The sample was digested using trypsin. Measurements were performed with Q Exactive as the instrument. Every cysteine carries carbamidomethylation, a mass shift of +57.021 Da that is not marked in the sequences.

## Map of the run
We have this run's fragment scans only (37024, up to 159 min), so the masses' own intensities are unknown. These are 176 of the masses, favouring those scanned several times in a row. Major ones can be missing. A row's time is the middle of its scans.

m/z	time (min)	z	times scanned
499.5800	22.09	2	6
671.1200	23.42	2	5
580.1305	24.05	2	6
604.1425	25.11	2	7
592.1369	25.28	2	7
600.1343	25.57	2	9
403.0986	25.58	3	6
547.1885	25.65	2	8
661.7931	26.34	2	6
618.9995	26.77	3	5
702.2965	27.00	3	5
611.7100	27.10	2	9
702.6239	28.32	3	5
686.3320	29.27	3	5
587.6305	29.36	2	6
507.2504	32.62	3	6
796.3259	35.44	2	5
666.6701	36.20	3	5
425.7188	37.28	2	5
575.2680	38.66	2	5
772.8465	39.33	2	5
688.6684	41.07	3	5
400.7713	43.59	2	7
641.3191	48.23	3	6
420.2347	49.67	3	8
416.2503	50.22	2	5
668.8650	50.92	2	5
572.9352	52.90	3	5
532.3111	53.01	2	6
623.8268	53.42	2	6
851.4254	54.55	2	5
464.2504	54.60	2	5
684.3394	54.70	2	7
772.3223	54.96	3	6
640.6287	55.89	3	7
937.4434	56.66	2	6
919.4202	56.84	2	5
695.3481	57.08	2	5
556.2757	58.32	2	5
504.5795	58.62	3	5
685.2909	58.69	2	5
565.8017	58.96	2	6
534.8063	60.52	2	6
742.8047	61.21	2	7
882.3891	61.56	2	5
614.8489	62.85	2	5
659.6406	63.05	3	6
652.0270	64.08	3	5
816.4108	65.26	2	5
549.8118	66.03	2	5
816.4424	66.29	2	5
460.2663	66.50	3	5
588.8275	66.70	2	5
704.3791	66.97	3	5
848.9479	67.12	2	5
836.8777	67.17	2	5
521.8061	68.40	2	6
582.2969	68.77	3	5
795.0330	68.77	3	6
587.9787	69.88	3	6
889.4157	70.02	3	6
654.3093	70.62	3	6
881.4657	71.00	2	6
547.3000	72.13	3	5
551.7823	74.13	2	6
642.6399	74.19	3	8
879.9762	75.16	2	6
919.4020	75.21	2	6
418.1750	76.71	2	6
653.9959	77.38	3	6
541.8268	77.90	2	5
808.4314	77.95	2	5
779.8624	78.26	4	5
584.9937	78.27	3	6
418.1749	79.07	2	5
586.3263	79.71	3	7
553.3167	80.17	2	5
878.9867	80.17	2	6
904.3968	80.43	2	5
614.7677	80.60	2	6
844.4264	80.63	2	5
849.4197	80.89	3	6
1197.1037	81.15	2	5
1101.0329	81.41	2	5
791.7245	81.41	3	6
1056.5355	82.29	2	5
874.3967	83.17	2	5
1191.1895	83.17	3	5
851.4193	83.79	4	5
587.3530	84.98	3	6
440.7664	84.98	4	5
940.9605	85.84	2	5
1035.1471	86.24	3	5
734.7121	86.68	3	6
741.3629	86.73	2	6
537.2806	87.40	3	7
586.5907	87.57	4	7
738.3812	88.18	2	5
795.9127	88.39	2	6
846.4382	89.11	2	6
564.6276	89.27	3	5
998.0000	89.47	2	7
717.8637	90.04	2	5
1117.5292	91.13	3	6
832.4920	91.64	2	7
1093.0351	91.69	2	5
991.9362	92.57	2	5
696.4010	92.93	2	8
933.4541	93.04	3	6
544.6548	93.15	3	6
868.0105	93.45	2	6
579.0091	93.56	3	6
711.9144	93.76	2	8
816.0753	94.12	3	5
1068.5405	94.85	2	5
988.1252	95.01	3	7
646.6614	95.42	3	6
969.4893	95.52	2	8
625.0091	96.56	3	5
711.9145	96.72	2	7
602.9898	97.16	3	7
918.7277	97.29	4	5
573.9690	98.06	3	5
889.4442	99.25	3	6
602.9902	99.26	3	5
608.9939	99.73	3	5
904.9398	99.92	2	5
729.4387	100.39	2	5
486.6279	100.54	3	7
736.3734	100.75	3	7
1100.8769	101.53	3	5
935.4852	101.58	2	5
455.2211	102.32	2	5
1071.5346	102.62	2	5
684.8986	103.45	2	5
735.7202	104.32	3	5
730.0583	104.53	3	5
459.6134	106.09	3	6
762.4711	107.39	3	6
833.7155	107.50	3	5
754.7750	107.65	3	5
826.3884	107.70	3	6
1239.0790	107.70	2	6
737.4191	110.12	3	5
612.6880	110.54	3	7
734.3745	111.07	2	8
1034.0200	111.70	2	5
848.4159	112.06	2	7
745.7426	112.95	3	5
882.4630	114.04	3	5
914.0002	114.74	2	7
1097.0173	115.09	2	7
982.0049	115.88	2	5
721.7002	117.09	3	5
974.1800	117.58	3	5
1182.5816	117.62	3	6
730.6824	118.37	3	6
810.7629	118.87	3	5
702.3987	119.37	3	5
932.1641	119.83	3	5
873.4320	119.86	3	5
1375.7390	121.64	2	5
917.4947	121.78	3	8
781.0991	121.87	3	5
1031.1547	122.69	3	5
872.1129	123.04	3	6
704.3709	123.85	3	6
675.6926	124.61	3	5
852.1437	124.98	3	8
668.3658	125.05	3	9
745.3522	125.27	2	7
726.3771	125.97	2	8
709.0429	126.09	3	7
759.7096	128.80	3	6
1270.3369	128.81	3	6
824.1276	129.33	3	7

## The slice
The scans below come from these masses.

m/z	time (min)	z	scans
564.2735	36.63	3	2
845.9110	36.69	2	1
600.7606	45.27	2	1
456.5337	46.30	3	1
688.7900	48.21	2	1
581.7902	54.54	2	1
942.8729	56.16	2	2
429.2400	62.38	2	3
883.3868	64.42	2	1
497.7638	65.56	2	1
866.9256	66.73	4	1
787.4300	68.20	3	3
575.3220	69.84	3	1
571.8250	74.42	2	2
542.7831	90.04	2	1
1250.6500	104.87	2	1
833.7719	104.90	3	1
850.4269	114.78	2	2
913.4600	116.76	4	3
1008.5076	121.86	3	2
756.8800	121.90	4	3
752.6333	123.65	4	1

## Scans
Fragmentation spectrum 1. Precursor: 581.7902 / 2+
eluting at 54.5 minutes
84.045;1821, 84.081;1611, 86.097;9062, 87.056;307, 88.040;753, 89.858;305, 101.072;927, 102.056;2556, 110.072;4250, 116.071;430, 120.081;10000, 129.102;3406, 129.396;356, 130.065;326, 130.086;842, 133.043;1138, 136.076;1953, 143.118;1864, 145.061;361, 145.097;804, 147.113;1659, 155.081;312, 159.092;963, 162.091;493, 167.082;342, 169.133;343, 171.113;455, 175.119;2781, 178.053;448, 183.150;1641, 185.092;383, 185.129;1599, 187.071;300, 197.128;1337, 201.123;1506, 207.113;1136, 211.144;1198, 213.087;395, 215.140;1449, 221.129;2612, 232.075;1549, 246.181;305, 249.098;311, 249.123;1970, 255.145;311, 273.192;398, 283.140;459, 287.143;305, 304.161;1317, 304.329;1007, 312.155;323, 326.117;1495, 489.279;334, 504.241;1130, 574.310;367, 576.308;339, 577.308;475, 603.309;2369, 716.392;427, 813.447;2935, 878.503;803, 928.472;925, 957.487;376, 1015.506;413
Labelled peaks: y1 at 175.119; y2 at 304.161; y4 at 504.241; y5 at 603.309; y6 at 716.392; y7 at 813.447; y8 at 928.472; y9 at 1015.506; a2 at 207.113; immonium E-H2O at 84.045; immonium L/I at 86.097; immonium D at 88.040; immonium E at 102.056; immonium F at 120.081
Rank 1: FSDPIVAEER
Conf.: 99%
Could also be: none

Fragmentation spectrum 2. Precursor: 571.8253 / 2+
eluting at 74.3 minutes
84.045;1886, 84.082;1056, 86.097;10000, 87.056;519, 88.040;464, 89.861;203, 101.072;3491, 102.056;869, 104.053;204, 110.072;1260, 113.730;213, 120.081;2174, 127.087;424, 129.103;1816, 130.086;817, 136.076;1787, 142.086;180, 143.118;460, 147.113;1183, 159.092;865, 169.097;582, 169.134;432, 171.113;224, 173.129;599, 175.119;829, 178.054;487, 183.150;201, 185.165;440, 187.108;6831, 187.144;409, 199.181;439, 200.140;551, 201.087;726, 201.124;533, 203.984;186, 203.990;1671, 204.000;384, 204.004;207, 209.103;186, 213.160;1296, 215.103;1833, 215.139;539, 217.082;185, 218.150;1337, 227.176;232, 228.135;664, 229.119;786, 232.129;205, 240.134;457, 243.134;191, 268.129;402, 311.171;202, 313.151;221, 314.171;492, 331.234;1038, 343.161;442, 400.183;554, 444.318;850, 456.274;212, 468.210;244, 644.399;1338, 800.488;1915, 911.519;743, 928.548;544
Labelled peaks: y1 at 147.113; y2 at 218.150; y3 at 331.234; y4 at 444.318; y6 at 644.399; y8 at 800.488; y9 at 928.548; b2 at 215.103; b3 at 343.161; b4 at 400.183; y1-H2O at 129.103; y1-NH3 at 130.086; y2-H2O at 200.140; y2-NH3 at 201.124; y9-NH3 at 911.519; a1 at 88.040; a2 at 187.108; internal-VA-CO at 143.118; internal-VA at 171.113; internal-LL-CO at 199.181; internal-AE at 201.087; internal-EL-CO at 215.139; internal-LL at 227.176; internal-VQ at 228.135; internal-EL at 243.134; internal-AEL at 314.171; immonium E-H2O at 84.045; immonium K-NH3 at 84.082; immonium L/I at 86.097; immonium Q at 101.072; immonium E at 102.056
Rank 1: DVQGVAELLAK
Conf.: 99%
Could also be: none

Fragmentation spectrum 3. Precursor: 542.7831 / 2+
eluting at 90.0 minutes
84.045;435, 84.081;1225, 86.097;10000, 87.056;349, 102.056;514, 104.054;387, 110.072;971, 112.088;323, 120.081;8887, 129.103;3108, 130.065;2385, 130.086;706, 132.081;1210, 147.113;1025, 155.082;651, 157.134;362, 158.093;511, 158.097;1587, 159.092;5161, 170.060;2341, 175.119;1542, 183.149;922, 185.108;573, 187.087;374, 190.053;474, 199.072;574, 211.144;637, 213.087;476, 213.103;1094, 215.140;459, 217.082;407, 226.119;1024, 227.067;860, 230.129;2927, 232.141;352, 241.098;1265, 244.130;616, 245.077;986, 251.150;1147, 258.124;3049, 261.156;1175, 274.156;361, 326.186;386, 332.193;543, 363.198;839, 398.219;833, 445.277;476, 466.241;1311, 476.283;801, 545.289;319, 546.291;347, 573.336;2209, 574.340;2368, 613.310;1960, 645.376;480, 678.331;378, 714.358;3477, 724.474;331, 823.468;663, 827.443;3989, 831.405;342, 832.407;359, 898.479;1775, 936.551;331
Labelled peaks: y1 at 175.119; y2 at 232.141; y4 at 466.241; y5 at 613.310; y6 at 714.358; y7 at 827.443; y8 at 898.479; b2 at 258.124; y1-NH3 at 158.093; a2 at 230.129; internal-LT at 215.140; immonium L/I at 86.097; immonium R-NH3 at 112.088; immonium F at 120.081; immonium W at 159.092
Rank 1: WALTFSFGR
Conf.: 99%
Could also be: none

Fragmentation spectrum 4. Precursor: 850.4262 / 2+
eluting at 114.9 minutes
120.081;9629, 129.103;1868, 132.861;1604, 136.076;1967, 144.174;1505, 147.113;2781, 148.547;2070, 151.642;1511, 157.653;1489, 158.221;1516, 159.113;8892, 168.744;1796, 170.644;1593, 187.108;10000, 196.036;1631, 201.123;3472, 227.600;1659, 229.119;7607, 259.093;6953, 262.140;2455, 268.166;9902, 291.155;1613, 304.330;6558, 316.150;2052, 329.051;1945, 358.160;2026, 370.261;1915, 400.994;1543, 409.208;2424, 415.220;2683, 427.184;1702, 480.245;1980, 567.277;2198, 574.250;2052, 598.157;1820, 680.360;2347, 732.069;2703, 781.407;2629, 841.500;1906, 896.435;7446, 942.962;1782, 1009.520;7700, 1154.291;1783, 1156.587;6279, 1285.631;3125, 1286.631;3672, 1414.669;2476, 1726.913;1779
Labelled peaks: y1 at 147.113; y2 at 262.140; y3 at 409.208; y4 at 480.245; y5 at 567.277; y6 at 680.360; y7 at 781.407; y8 at 896.435; y9 at 1009.520; y10 at 1156.587; y11 at 1285.631; y12 at 1414.669; b2 at 187.108; b4 at 415.220; y1-H2O at 129.103; b3-H2O at 268.166; a2 at 159.113; internal-LS at 201.123; internal-VE at 229.119; internal-EE at 259.093; internal-SVE at 316.150; internal-VEE at 358.160; immonium F at 120.081; y11 iso1 at 1286.631
Rank 1: VSVEEFIDTLSAFDK
Conf.: 99%
Could also be: none

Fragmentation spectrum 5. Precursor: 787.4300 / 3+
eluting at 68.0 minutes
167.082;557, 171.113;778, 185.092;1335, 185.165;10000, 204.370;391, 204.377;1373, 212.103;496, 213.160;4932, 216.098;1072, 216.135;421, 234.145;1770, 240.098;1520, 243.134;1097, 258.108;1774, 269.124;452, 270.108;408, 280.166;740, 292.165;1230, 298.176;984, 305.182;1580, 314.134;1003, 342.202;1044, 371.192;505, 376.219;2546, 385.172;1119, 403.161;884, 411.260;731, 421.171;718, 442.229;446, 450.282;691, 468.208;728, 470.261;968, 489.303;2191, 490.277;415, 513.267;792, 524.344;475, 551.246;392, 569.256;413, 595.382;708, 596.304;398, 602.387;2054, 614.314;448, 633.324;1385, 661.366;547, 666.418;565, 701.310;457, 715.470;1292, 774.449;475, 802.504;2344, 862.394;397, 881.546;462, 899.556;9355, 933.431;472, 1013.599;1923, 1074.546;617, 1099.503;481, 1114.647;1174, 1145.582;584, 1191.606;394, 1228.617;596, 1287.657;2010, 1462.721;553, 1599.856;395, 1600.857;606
Labelled peaks: y2 at 234.145; y3 at 305.182; y4 at 376.219; y5 at 489.303; y6 at 602.387; y7 at 715.470; y8 at 802.504; y9 at 899.556; y9 2+ at 450.282; y10 at 1013.599; y11 at 1114.647; y16 at 1599.856; b2 at 213.160; b3 at 342.202; b4 at 470.261; b5 at 633.324; b9 at 1074.546; b10 at 1145.582; y2-H2O at 216.135; y9-H2O at 881.546; b11-H2O at 1228.617; a2 at 185.165; internal-PS-H2O at 167.082; internal-PS at 185.092; internal-NP at 212.103; internal-TN at 216.098; internal-EQ-H2O at 240.098; internal-IE at 243.134; internal-EQ at 258.108; internal-PSL-H2O at 280.166; internal-YK at 292.165; internal-PSL at 298.176; internal-PTD at 314.134; internal-IEQ at 371.192; internal-PTDA at 385.172; internal-EQY-H2O at 403.161; internal-PSLL at 411.260; internal-EQY at 421.171; internal-KPTD at 442.229; internal-PSLLL at 524.344; internal-PSLLLA at 595.382; y16 iso1 at 1600.857
Rank 1: VIEQYKPTDATTNPSLLLAASK
Conf.: 99%
Could also be: none

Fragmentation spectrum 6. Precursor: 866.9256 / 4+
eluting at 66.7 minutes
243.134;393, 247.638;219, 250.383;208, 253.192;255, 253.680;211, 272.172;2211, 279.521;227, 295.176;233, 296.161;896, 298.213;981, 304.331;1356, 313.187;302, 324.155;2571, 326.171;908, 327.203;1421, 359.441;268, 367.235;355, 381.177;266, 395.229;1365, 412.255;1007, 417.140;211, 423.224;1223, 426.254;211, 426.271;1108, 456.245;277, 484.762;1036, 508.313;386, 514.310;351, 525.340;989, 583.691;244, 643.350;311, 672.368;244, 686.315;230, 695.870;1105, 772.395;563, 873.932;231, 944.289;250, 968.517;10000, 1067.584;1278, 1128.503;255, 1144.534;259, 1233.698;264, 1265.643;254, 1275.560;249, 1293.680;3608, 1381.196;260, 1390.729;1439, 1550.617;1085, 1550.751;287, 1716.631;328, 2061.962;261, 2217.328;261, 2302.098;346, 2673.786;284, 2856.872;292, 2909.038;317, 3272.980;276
Labelled peaks: y2 at 272.172; y4 at 514.310; y5 at 643.350; y6 at 772.395; y8 at 968.517; y8 2+ at 484.762; y9 at 1067.584; y11 at 1293.680; y12 at 1390.729; y12 2+ at 695.870; y13 at 1550.751; b3 at 298.213; b4 at 412.255; b5 at 525.340; b4-NH3 at 395.229; b5-NH3 at 508.313; internal-IE at 243.134; internal-VVN at 313.187; internal-PPE at 324.155; internal-PEV at 326.171; internal-VNI at 327.203; internal-PPEV at 423.224; internal-VVNI at 426.271; internal-VNIE at 456.245
Rank 1: VVVNIEDSNDNRPVFTDCPPEVPVEENKPR
Conf.: 90%
Could also be: none

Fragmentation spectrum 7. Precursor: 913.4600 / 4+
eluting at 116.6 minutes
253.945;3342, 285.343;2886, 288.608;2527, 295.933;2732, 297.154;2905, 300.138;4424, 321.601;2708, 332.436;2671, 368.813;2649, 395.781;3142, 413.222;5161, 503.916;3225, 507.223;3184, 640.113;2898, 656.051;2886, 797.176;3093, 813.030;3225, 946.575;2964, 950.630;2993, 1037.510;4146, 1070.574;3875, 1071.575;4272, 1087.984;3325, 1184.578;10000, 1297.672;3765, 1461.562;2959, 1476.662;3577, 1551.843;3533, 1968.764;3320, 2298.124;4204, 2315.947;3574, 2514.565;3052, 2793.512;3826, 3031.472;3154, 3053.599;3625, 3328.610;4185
Labelled peaks: no ion series assigned
Rank 1: unknown

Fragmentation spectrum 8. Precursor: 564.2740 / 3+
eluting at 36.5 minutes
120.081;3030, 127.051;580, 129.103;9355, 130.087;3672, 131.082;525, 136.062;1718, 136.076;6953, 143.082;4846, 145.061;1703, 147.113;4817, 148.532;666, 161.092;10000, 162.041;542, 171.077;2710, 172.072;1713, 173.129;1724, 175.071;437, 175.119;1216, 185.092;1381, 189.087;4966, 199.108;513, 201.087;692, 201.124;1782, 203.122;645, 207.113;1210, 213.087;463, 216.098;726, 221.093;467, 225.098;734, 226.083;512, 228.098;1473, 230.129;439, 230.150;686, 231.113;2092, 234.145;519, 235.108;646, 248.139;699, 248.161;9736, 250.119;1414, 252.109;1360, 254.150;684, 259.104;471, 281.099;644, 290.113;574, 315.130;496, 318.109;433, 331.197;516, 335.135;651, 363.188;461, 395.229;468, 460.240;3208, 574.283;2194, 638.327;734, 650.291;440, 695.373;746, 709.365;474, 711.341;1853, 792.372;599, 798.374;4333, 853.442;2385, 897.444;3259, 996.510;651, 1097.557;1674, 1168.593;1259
Labelled peaks: y1 at 147.113; y2 at 248.161; y3 at 363.188; y4 at 460.240; y5 at 574.283; y6 at 711.341; y7 at 798.374; y8 at 897.444; y9 at 996.510; y10 at 1097.557; y11 at 1168.593; b2 at 189.087; y1-H2O at 129.103; y1-NH3 at 130.087; y2-H2O at 230.150; b2-H2O at 171.077; b3-H2O at 228.098; a2 at 161.092; internal-SG-H2O at 127.051; internal-SG at 145.061; internal-GN at 172.072; internal-TV-CO at 173.129; internal-PD-CO at 185.092; internal-TV at 201.124; internal-YA-CO at 207.113; internal-PD at 213.087; internal-SH at 225.098; internal-YA at 235.108; internal-HN at 252.109; internal-SGN at 259.104; internal-GNY at 335.135; immonium Y at 136.076
Rank 1: TSGNYATVVSHNPDTK
Conf.: 99%
Could also be: none

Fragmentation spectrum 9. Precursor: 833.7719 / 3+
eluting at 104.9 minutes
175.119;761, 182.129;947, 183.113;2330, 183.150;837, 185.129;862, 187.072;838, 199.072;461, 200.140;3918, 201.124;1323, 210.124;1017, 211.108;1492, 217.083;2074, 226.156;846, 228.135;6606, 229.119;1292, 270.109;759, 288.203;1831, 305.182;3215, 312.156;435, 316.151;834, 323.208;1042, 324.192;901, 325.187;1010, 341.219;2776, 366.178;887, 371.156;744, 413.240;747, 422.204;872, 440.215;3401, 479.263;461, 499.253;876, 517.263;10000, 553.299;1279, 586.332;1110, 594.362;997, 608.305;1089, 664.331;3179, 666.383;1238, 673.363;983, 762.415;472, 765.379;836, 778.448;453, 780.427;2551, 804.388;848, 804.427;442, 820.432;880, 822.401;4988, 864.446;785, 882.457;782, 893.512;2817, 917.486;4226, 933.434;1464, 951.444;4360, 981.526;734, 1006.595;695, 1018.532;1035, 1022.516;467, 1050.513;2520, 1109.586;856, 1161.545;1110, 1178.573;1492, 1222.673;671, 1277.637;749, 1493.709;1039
Labelled peaks: y3 at 305.182; y5 at 517.263; y6 at 664.331; y7 at 765.379; y8 at 822.401; y9 at 951.444; y10 at 1050.513; y11 at 1178.573; y12 at 1277.637; y14 at 1493.709; b2 at 228.135; b3 at 341.219; b6 at 594.362; b8 at 780.427; b9 at 893.512; b10 at 1006.595; b12 at 1222.673; y5-H2O at 499.253; y8-H2O at 804.388; y9-H2O at 933.434; y11-NH3 at 1161.545; y20-H2O 2+ at 1022.516; b2-H2O at 210.124; b2-NH3 at 211.108; b3-H2O at 323.208; b3-NH3 at 324.192; b8-H2O at 762.415; a2 at 200.140; internal-IS-H2O at 183.113; internal-AD at 187.072; internal-SE-H2O at 199.072; internal-IS at 201.124; internal-SE at 217.083; internal-DL at 229.119; internal-PDG at 270.109; internal-SEV at 316.151; internal-PGVA at 325.187; internal-PDGT at 371.156; internal-ADLI at 413.240; internal-PGVAD at 440.215; internal-PGVADL at 553.299
Rank 1: QVLPGVADLISEVQVEGTFPDGTK
Conf.: 99%
Could also be: none

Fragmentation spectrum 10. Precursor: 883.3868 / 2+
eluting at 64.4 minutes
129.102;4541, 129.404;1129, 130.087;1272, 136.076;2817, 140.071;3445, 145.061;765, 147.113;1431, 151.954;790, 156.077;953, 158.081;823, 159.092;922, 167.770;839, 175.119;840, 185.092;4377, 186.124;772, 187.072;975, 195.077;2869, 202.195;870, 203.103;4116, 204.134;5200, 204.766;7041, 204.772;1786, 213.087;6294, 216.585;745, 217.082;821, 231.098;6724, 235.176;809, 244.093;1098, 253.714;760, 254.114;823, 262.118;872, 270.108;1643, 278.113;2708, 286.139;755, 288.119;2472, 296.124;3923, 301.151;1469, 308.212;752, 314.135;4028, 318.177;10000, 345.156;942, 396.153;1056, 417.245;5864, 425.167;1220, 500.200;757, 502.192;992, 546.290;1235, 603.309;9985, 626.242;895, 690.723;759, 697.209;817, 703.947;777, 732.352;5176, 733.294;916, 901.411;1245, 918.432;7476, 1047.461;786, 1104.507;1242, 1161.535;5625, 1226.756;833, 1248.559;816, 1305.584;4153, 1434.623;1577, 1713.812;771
Labelled peaks: y1 at 147.113; y2 at 204.134; y3 at 318.177; y4 at 417.245; y5 at 546.290; y6 at 603.309; y7 at 732.352; y8 at 918.432; y9 at 1104.507; y10 at 1161.535; y11 at 1248.559; y12 at 1305.584; y13 at 1434.623; b2 at 231.098; y1-H2O at 129.102; y1-NH3 at 130.087; y2-H2O at 186.124; y3-NH3 at 301.151; y8-NH3 at 901.411; b2-H2O at 213.087; b3-H2O at 314.135; b5-H2O at 500.200; a2 at 203.103; internal-GS at 145.061; internal-EG at 187.072; internal-TEG-H2O at 270.108; internal-GEV at 286.139; internal-TEG at 288.119; internal-WEGE at 502.192; immonium W at 159.092
Rank 1: ETTEGSGWWEGEVNGK
Conf.: 99%
Could also be: none

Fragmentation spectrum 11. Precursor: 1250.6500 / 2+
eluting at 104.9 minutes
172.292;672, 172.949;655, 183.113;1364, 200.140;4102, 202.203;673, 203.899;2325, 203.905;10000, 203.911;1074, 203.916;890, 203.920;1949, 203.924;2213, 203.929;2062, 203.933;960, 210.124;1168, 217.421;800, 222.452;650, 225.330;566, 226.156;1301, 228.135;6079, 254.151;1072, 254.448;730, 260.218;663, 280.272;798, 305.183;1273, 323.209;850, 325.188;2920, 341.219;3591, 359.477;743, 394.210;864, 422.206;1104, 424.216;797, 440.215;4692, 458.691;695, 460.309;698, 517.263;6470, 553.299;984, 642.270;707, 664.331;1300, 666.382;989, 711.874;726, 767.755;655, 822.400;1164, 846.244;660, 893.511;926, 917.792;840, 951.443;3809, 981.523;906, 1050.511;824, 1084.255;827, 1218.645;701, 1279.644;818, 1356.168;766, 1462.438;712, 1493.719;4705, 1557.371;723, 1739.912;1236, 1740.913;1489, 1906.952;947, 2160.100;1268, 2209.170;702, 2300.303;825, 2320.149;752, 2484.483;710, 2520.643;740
Labelled peaks: y3 at 305.183; y5 at 517.263; y6 at 664.331; y8 at 822.400; y9 at 951.443; y10 at 1050.511; y14 at 1493.719; b2 at 228.135; b3 at 341.219; b9 at 893.511; b2-H2O at 210.124; b3-H2O at 323.209; a2 at 200.140; internal-PGV at 254.151; internal-PGVA at 325.188; internal-PGVAD at 440.215; internal-PGVADL at 553.299
Rank 1: QVLPGVADLISEVQVEGTFPDGTK as its M+1 isotope
Conf.: 85%
Could also be: none

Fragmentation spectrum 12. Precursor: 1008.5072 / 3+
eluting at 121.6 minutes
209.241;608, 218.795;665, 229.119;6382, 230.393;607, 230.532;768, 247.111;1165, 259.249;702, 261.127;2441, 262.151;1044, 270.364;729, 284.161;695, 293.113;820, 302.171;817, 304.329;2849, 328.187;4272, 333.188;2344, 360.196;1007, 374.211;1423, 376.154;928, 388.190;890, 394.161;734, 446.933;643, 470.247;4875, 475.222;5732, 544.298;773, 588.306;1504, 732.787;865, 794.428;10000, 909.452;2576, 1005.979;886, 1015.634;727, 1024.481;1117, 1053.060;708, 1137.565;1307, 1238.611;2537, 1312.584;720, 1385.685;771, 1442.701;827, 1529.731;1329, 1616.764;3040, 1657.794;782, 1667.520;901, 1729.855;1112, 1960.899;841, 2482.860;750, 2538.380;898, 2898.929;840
Labelled peaks: y2 at 262.151; y3 at 333.188; y4 at 470.247; y7 at 794.428; y8 at 909.452; y9 at 1024.481; y10 at 1137.565; y11 at 1238.611; y12 at 1385.685; y13 at 1442.701; y14 at 1529.731; y15 at 1616.764; y16 at 1729.855; b2 at 229.119; b3 at 328.187; b4 at 475.222; b5 at 588.306; internal-VM(+15.99) at 247.111; internal-M(+15.99)L at 261.127; internal-TSL-H2O at 284.161; internal-YE at 293.113; internal-TSL at 302.171; internal-LVM(+15.99) at 360.196; internal-M(+15.99)LL at 374.211; internal-YET at 394.161
Rank 1: DLVM(+15.99)LLYETSLLSSGFTLDDPQVHASR
Conf.: 99%
Could also be: none

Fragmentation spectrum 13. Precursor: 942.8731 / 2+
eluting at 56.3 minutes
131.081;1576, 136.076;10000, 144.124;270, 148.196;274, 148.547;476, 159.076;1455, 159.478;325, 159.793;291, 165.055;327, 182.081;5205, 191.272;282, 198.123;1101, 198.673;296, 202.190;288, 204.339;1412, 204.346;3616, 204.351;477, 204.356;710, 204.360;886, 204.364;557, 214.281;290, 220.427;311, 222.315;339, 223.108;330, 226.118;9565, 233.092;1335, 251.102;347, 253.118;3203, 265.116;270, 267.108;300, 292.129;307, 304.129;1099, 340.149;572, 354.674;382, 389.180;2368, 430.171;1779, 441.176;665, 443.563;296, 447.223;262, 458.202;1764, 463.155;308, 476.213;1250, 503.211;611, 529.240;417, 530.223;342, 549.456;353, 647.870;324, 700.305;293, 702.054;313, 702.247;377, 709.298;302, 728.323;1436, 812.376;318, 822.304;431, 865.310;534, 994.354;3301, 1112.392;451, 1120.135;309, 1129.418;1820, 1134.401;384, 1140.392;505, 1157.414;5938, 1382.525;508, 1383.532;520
Labelled peaks: y1 at 182.081; y2 at 253.118; y3 at 340.149; y4 at 503.211; y6 at 728.323; b3 at 430.171; b6 at 822.304; b8 at 994.354; b9 at 1157.414; b11 at 1382.525; b9-NH3 at 1140.392; a2 at 265.116; a9 at 1129.418; internal-SA-CO at 131.081; internal-SA at 159.076; internal-PQ-CO at 198.123; internal-YS-CO at 223.108; internal-PQ at 226.118; internal-YS-H2O at 233.092; internal-YS at 251.102; internal-EH at 267.108; internal-QY at 292.129; internal-YPQ at 389.180; internal-PQYS at 476.213; immonium Y at 136.076; b11 iso1 at 1383.532
Rank 1: YEHYDNGDYPQYSAY
Conf.: 99%
Could also be: none

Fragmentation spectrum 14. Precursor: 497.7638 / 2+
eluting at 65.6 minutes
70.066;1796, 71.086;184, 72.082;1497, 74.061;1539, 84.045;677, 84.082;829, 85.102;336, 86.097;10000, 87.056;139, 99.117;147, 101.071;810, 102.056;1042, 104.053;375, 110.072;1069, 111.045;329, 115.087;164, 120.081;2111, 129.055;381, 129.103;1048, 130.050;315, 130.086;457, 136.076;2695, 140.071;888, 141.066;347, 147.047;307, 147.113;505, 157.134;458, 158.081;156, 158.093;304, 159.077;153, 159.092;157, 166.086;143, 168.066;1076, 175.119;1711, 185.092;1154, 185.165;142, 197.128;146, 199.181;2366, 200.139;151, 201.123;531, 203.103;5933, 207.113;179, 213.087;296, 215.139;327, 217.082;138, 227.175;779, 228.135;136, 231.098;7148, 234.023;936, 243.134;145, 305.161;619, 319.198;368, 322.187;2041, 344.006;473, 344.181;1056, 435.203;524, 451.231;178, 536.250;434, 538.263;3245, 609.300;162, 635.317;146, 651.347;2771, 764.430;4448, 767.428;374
Labelled peaks: y1 at 175.119; y2 at 322.187; y3 at 451.231; y4 at 538.263; y5 at 651.347; y6 at 764.430; b2 at 231.098; b3 at 344.181; y1-NH3 at 158.093; y2-NH3 at 305.161; b2-H2O at 213.087; a1 at 74.061; a2 at 203.103; internal-LL-CO at 199.181; internal-LS at 201.123; internal-EL-CO at 215.139; internal-SE at 217.082; internal-LL at 227.175; internal-EL at 243.134; immonium E-H2O at 84.045; immonium L/I at 86.097; immonium E at 102.056; immonium F at 120.081
Rank 1: TELLSEFR
Conf.: 98%
Could also be: none

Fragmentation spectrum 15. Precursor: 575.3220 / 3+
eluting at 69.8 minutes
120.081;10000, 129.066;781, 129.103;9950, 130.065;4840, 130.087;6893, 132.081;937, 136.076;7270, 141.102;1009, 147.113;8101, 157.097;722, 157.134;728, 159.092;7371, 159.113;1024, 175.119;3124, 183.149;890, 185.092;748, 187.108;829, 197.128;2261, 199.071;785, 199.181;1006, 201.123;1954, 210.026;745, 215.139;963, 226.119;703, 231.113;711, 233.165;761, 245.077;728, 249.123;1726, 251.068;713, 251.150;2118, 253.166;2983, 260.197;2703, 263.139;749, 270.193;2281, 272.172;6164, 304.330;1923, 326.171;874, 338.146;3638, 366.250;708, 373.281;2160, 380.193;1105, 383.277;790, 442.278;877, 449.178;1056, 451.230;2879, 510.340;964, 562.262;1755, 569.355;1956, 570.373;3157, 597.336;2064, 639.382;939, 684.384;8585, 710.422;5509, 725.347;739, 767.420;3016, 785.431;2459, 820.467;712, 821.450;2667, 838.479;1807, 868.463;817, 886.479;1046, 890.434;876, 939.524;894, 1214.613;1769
Labelled peaks: y1 at 147.113; y2 at 260.197; y3 at 373.281; y4 at 510.340; y5 at 639.382; y6 at 710.422; y7 at 838.479; y8 at 939.524; b2 at 270.193; b3 at 383.277; b4 at 569.355; b5 at 684.384; b6 at 785.431; b7 at 886.479; b10 at 1214.613; y1-H2O at 129.103; y1-NH3 at 130.087; y7-H2O at 820.467; y7-NH3 at 821.450; b2-NH3 at 253.166; b3-NH3 at 366.250; b6-H2O at 767.420; b7-H2O at 868.463; internal-HL at 251.150; internal-AEH at 338.146; internal-EHL at 380.193; internal-AEHL at 451.230; immonium W at 159.092
Rank 1: IRIWDTTQAEHLLK
Conf.: 99%
Could also be: none

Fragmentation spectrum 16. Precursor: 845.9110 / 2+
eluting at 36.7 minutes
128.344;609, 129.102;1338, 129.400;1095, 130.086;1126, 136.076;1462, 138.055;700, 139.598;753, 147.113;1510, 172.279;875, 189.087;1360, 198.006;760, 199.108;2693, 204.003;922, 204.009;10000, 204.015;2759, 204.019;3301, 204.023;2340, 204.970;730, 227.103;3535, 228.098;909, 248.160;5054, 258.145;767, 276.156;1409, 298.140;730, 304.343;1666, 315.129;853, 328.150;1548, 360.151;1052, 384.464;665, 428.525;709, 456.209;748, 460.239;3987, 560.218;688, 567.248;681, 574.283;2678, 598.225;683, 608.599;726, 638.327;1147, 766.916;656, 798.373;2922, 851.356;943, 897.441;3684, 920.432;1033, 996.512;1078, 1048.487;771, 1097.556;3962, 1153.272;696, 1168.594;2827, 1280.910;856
The same neutral mass as scan 8, at another charge and at about the same time. The peaks in common include scan 8's y2, y4, y5, y7, y8, y9, y10 and y11.
Labelled peaks: y1 at 147.113; y2 at 248.160; y4 at 460.239; y5 at 574.283; y7 at 798.373; y8 at 897.441; y9 at 996.512; y10 at 1097.556; y11 at 1168.594; b2 at 189.087; b4 at 360.151; y1-H2O at 129.102; y1-NH3 at 130.086; b3-H2O at 228.098; immonium Y at 136.076
Rank 1: TSGNYATVVSHNPDTK
Conf.: 90%
Could also be: none

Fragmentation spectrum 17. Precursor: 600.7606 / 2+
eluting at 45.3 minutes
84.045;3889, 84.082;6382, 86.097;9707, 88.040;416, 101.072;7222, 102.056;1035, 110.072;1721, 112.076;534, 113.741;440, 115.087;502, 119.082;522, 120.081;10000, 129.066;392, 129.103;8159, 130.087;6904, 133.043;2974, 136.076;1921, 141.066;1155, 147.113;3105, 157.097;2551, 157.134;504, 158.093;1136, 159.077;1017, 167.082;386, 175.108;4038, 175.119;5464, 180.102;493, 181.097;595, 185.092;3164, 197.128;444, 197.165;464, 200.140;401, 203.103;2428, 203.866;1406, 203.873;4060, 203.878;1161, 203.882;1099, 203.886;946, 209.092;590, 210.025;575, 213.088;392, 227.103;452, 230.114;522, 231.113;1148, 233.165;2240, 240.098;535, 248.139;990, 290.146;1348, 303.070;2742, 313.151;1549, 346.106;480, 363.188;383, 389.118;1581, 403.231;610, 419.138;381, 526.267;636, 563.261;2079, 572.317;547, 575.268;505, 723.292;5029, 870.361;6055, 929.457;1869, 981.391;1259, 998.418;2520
Labelled peaks: y1 at 175.119; y2 at 290.146; y3 at 403.231; y4 at 563.261; y5 at 723.292; y6 at 870.361; y7 at 998.418; b2 at 203.103; y1-NH3 at 158.093; y7-NH3 at 981.391; b2-H2O at 185.092; b3-H2O at 313.151; a2 at 175.108; internal-TQ at 230.114; immonium Q-NH3 at 84.045; immonium L/I at 86.097; immonium D at 88.040; immonium Q at 101.072; immonium F at 120.081; immonium C(cam) at 133.043
Rank 1: TTQFCCLDR
Conf.: 99%
Could also be: none

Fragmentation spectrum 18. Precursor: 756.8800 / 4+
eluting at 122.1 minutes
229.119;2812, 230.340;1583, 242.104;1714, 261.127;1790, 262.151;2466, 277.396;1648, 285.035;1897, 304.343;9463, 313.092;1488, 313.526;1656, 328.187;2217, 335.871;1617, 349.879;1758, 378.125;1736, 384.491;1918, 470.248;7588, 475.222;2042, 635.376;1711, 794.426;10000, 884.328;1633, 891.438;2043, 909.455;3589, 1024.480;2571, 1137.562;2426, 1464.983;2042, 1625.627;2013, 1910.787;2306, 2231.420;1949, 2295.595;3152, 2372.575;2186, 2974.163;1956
Labelled peaks: y2 at 262.151; y4 at 470.248; y7 at 794.426; y8 at 909.455; y9 at 1024.480; y10 at 1137.562; b2 at 229.119; b3 at 328.187; b4 at 475.222; y8-H2O at 891.438; internal-M(+15.99)L at 261.127
Rank 1: DLVM(+15.99)LLYETSLLSSGFTLDDPQVHASR as its M+1 isotope
Conf.: 90%
Could also be: none

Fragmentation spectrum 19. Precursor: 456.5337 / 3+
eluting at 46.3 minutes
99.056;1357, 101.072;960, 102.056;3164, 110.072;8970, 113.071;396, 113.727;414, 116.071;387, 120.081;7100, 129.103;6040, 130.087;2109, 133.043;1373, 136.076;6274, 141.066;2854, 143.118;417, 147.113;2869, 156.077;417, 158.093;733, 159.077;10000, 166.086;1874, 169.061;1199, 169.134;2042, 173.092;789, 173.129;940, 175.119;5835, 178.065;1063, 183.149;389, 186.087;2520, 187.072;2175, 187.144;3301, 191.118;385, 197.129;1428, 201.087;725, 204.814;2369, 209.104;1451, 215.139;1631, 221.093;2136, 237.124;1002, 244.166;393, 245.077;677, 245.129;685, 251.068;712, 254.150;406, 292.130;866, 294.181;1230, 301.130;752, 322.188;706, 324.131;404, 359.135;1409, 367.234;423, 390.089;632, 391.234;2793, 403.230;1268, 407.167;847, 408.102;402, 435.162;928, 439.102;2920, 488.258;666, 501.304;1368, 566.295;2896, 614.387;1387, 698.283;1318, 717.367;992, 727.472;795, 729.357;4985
Labelled peaks: y1 at 175.119; y3 at 403.230; y4 at 566.295; y5 at 729.357; b2 at 187.072; y1-NH3 at 158.093; b2-H2O at 169.061; a2 at 159.077; internal-DAH at 324.131; immonium E at 102.056; immonium H at 110.072; immonium Y at 136.076
Rank 1: DAEDAHYYLDR
Conf.: 99%
Could also be: none

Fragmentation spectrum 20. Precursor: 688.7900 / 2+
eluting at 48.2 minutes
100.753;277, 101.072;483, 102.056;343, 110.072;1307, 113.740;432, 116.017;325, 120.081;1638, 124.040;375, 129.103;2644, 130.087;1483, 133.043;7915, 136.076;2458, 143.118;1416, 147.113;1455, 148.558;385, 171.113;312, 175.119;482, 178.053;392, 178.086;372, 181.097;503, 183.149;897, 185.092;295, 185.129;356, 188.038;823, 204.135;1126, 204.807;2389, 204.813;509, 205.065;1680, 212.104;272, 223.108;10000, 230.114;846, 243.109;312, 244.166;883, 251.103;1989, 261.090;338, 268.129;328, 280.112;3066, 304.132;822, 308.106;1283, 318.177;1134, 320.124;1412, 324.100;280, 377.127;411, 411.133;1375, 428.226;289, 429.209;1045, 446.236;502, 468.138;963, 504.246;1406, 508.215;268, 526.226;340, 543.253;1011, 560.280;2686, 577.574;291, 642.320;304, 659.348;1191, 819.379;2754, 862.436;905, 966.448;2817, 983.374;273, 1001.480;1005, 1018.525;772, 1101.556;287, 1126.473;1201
Labelled peaks: y1 at 147.113; y2 at 204.135; y3 at 318.177; y4 at 446.236; y5 at 560.280; y6 at 659.348; y7 at 819.379; y8 at 966.448; y9 at 1126.473; b2 at 251.103; b3 at 411.133; y1-H2O at 129.103; y1-NH3 at 130.087; y4-H2O at 428.226; y4-NH3 at 429.209; y5-NH3 at 543.253; y6-NH3 at 642.320; a2 at 223.108; internal-NQ at 243.109; internal-CF-CO at 280.112; internal-CF at 308.106; internal-YC at 324.100; internal-CFC at 468.138; immonium Q at 101.072; immonium F at 120.081; immonium C(cam) at 133.043; immonium Y at 136.076
Rank 1: SYCFCVNQNGK
Conf.: 99%
Could also be: none

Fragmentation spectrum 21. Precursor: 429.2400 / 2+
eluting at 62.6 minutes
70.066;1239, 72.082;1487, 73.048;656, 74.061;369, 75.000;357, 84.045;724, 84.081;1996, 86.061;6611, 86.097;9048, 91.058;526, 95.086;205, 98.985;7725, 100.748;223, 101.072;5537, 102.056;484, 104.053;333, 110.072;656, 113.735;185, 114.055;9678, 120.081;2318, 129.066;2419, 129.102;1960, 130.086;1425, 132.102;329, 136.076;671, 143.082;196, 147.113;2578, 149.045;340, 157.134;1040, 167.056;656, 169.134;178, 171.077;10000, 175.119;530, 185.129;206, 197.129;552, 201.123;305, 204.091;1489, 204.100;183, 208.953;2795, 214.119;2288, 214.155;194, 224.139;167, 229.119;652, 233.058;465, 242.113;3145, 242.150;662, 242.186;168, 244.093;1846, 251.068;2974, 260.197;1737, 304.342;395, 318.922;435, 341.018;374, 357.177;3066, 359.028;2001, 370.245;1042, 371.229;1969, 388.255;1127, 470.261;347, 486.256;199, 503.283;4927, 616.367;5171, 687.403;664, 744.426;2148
Labelled peaks: y1 at 147.113; y2 at 260.197; y3 at 388.255; y4 at 503.283; y5 at 616.367; y6 at 687.403; y7 at 744.426; b1 at 114.055; b2 at 171.077; b3 at 242.113; y1-H2O at 129.102; y1-NH3 at 130.086; y2-H2O at 242.186; y3-H2O at 370.245; y3-NH3 at 371.229; y4-NH3 at 486.256; a1 at 86.061; a2 at 143.082; a3 at 214.119; internal-GA at 129.066; internal-AL-CO at 157.134; internal-AL at 185.129; internal-LD-CO at 201.123; internal-QL-CO at 214.155; internal-LD at 229.119; internal-QL at 242.150; internal-DQ at 244.093; internal-LDQ at 357.177; internal-LDQL at 470.261; immonium Q-NH3 at 84.045; immonium K-NH3 at 84.081; immonium L/I at 86.097; immonium Q at 101.072
Rank 1: (+42.01)-AGALDQLK
Conf.: 99%
Could also be: none

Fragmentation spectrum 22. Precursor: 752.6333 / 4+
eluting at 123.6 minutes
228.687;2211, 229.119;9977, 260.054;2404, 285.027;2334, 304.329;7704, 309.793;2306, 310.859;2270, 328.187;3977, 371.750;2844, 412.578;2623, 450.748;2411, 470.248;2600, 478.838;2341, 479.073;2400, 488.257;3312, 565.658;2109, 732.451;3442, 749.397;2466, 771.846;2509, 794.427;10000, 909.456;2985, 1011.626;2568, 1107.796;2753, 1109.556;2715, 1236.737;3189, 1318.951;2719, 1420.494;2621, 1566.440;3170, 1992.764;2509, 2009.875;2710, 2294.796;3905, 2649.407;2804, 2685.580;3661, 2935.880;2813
Relative to scan 12, this peptide measures about 16.00 Da lighter. Recurring here: that scan's b2, b3, y4, y7 and y8.
Labelled peaks: y4 at 470.248; y7 at 794.427; y8 at 909.456; b2 at 229.119; b3 at 328.187
Rank 1: DLVMLLYETSLLSSGFTLDDPQVHASR
Conf.: 60%
Could also be: none

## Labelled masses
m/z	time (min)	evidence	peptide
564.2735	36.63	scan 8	TSGNYATVVSHNPDTK
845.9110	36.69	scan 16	TSGNYATVVSHNPDTK
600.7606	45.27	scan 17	TTQFCCLDR
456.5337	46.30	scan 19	DAEDAHYYLDR
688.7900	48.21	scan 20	SYCFCVNQNGK
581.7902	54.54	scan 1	FSDPIVAEER
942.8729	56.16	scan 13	YEHYDNGDYPQYSAY
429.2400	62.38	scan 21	(+42.01)-AGALDQLK
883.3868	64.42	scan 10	ETTEGSGWWEGEVNGK
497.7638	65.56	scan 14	TELLSEFR
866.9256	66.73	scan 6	VVVNIEDSNDNRPVFTDCPPEVPVEENKPR
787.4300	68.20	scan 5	VIEQYKPTDATTNPSLLLAASK
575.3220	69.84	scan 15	IRIWDTTQAEHLLK
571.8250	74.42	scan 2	DVQGVAELLAK
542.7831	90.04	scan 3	WALTFSFGR
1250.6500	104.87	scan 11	QVLPGVADLISEVQVEGTFPDGTK as its M+1 isotope
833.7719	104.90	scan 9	QVLPGVADLISEVQVEGTFPDGTK
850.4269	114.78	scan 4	VSVEEFIDTLSAFDK
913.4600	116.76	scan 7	unknown
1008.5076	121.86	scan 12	DLVM(+15.99)LLYETSLLSSGFTLDDPQVHASR
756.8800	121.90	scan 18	DLVM(+15.99)LLYETSLLSSGFTLDDPQVHASR as its M+1 isotope
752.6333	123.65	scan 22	DLVMLLYETSLLSSGFTLDDPQVHASR (uncertain)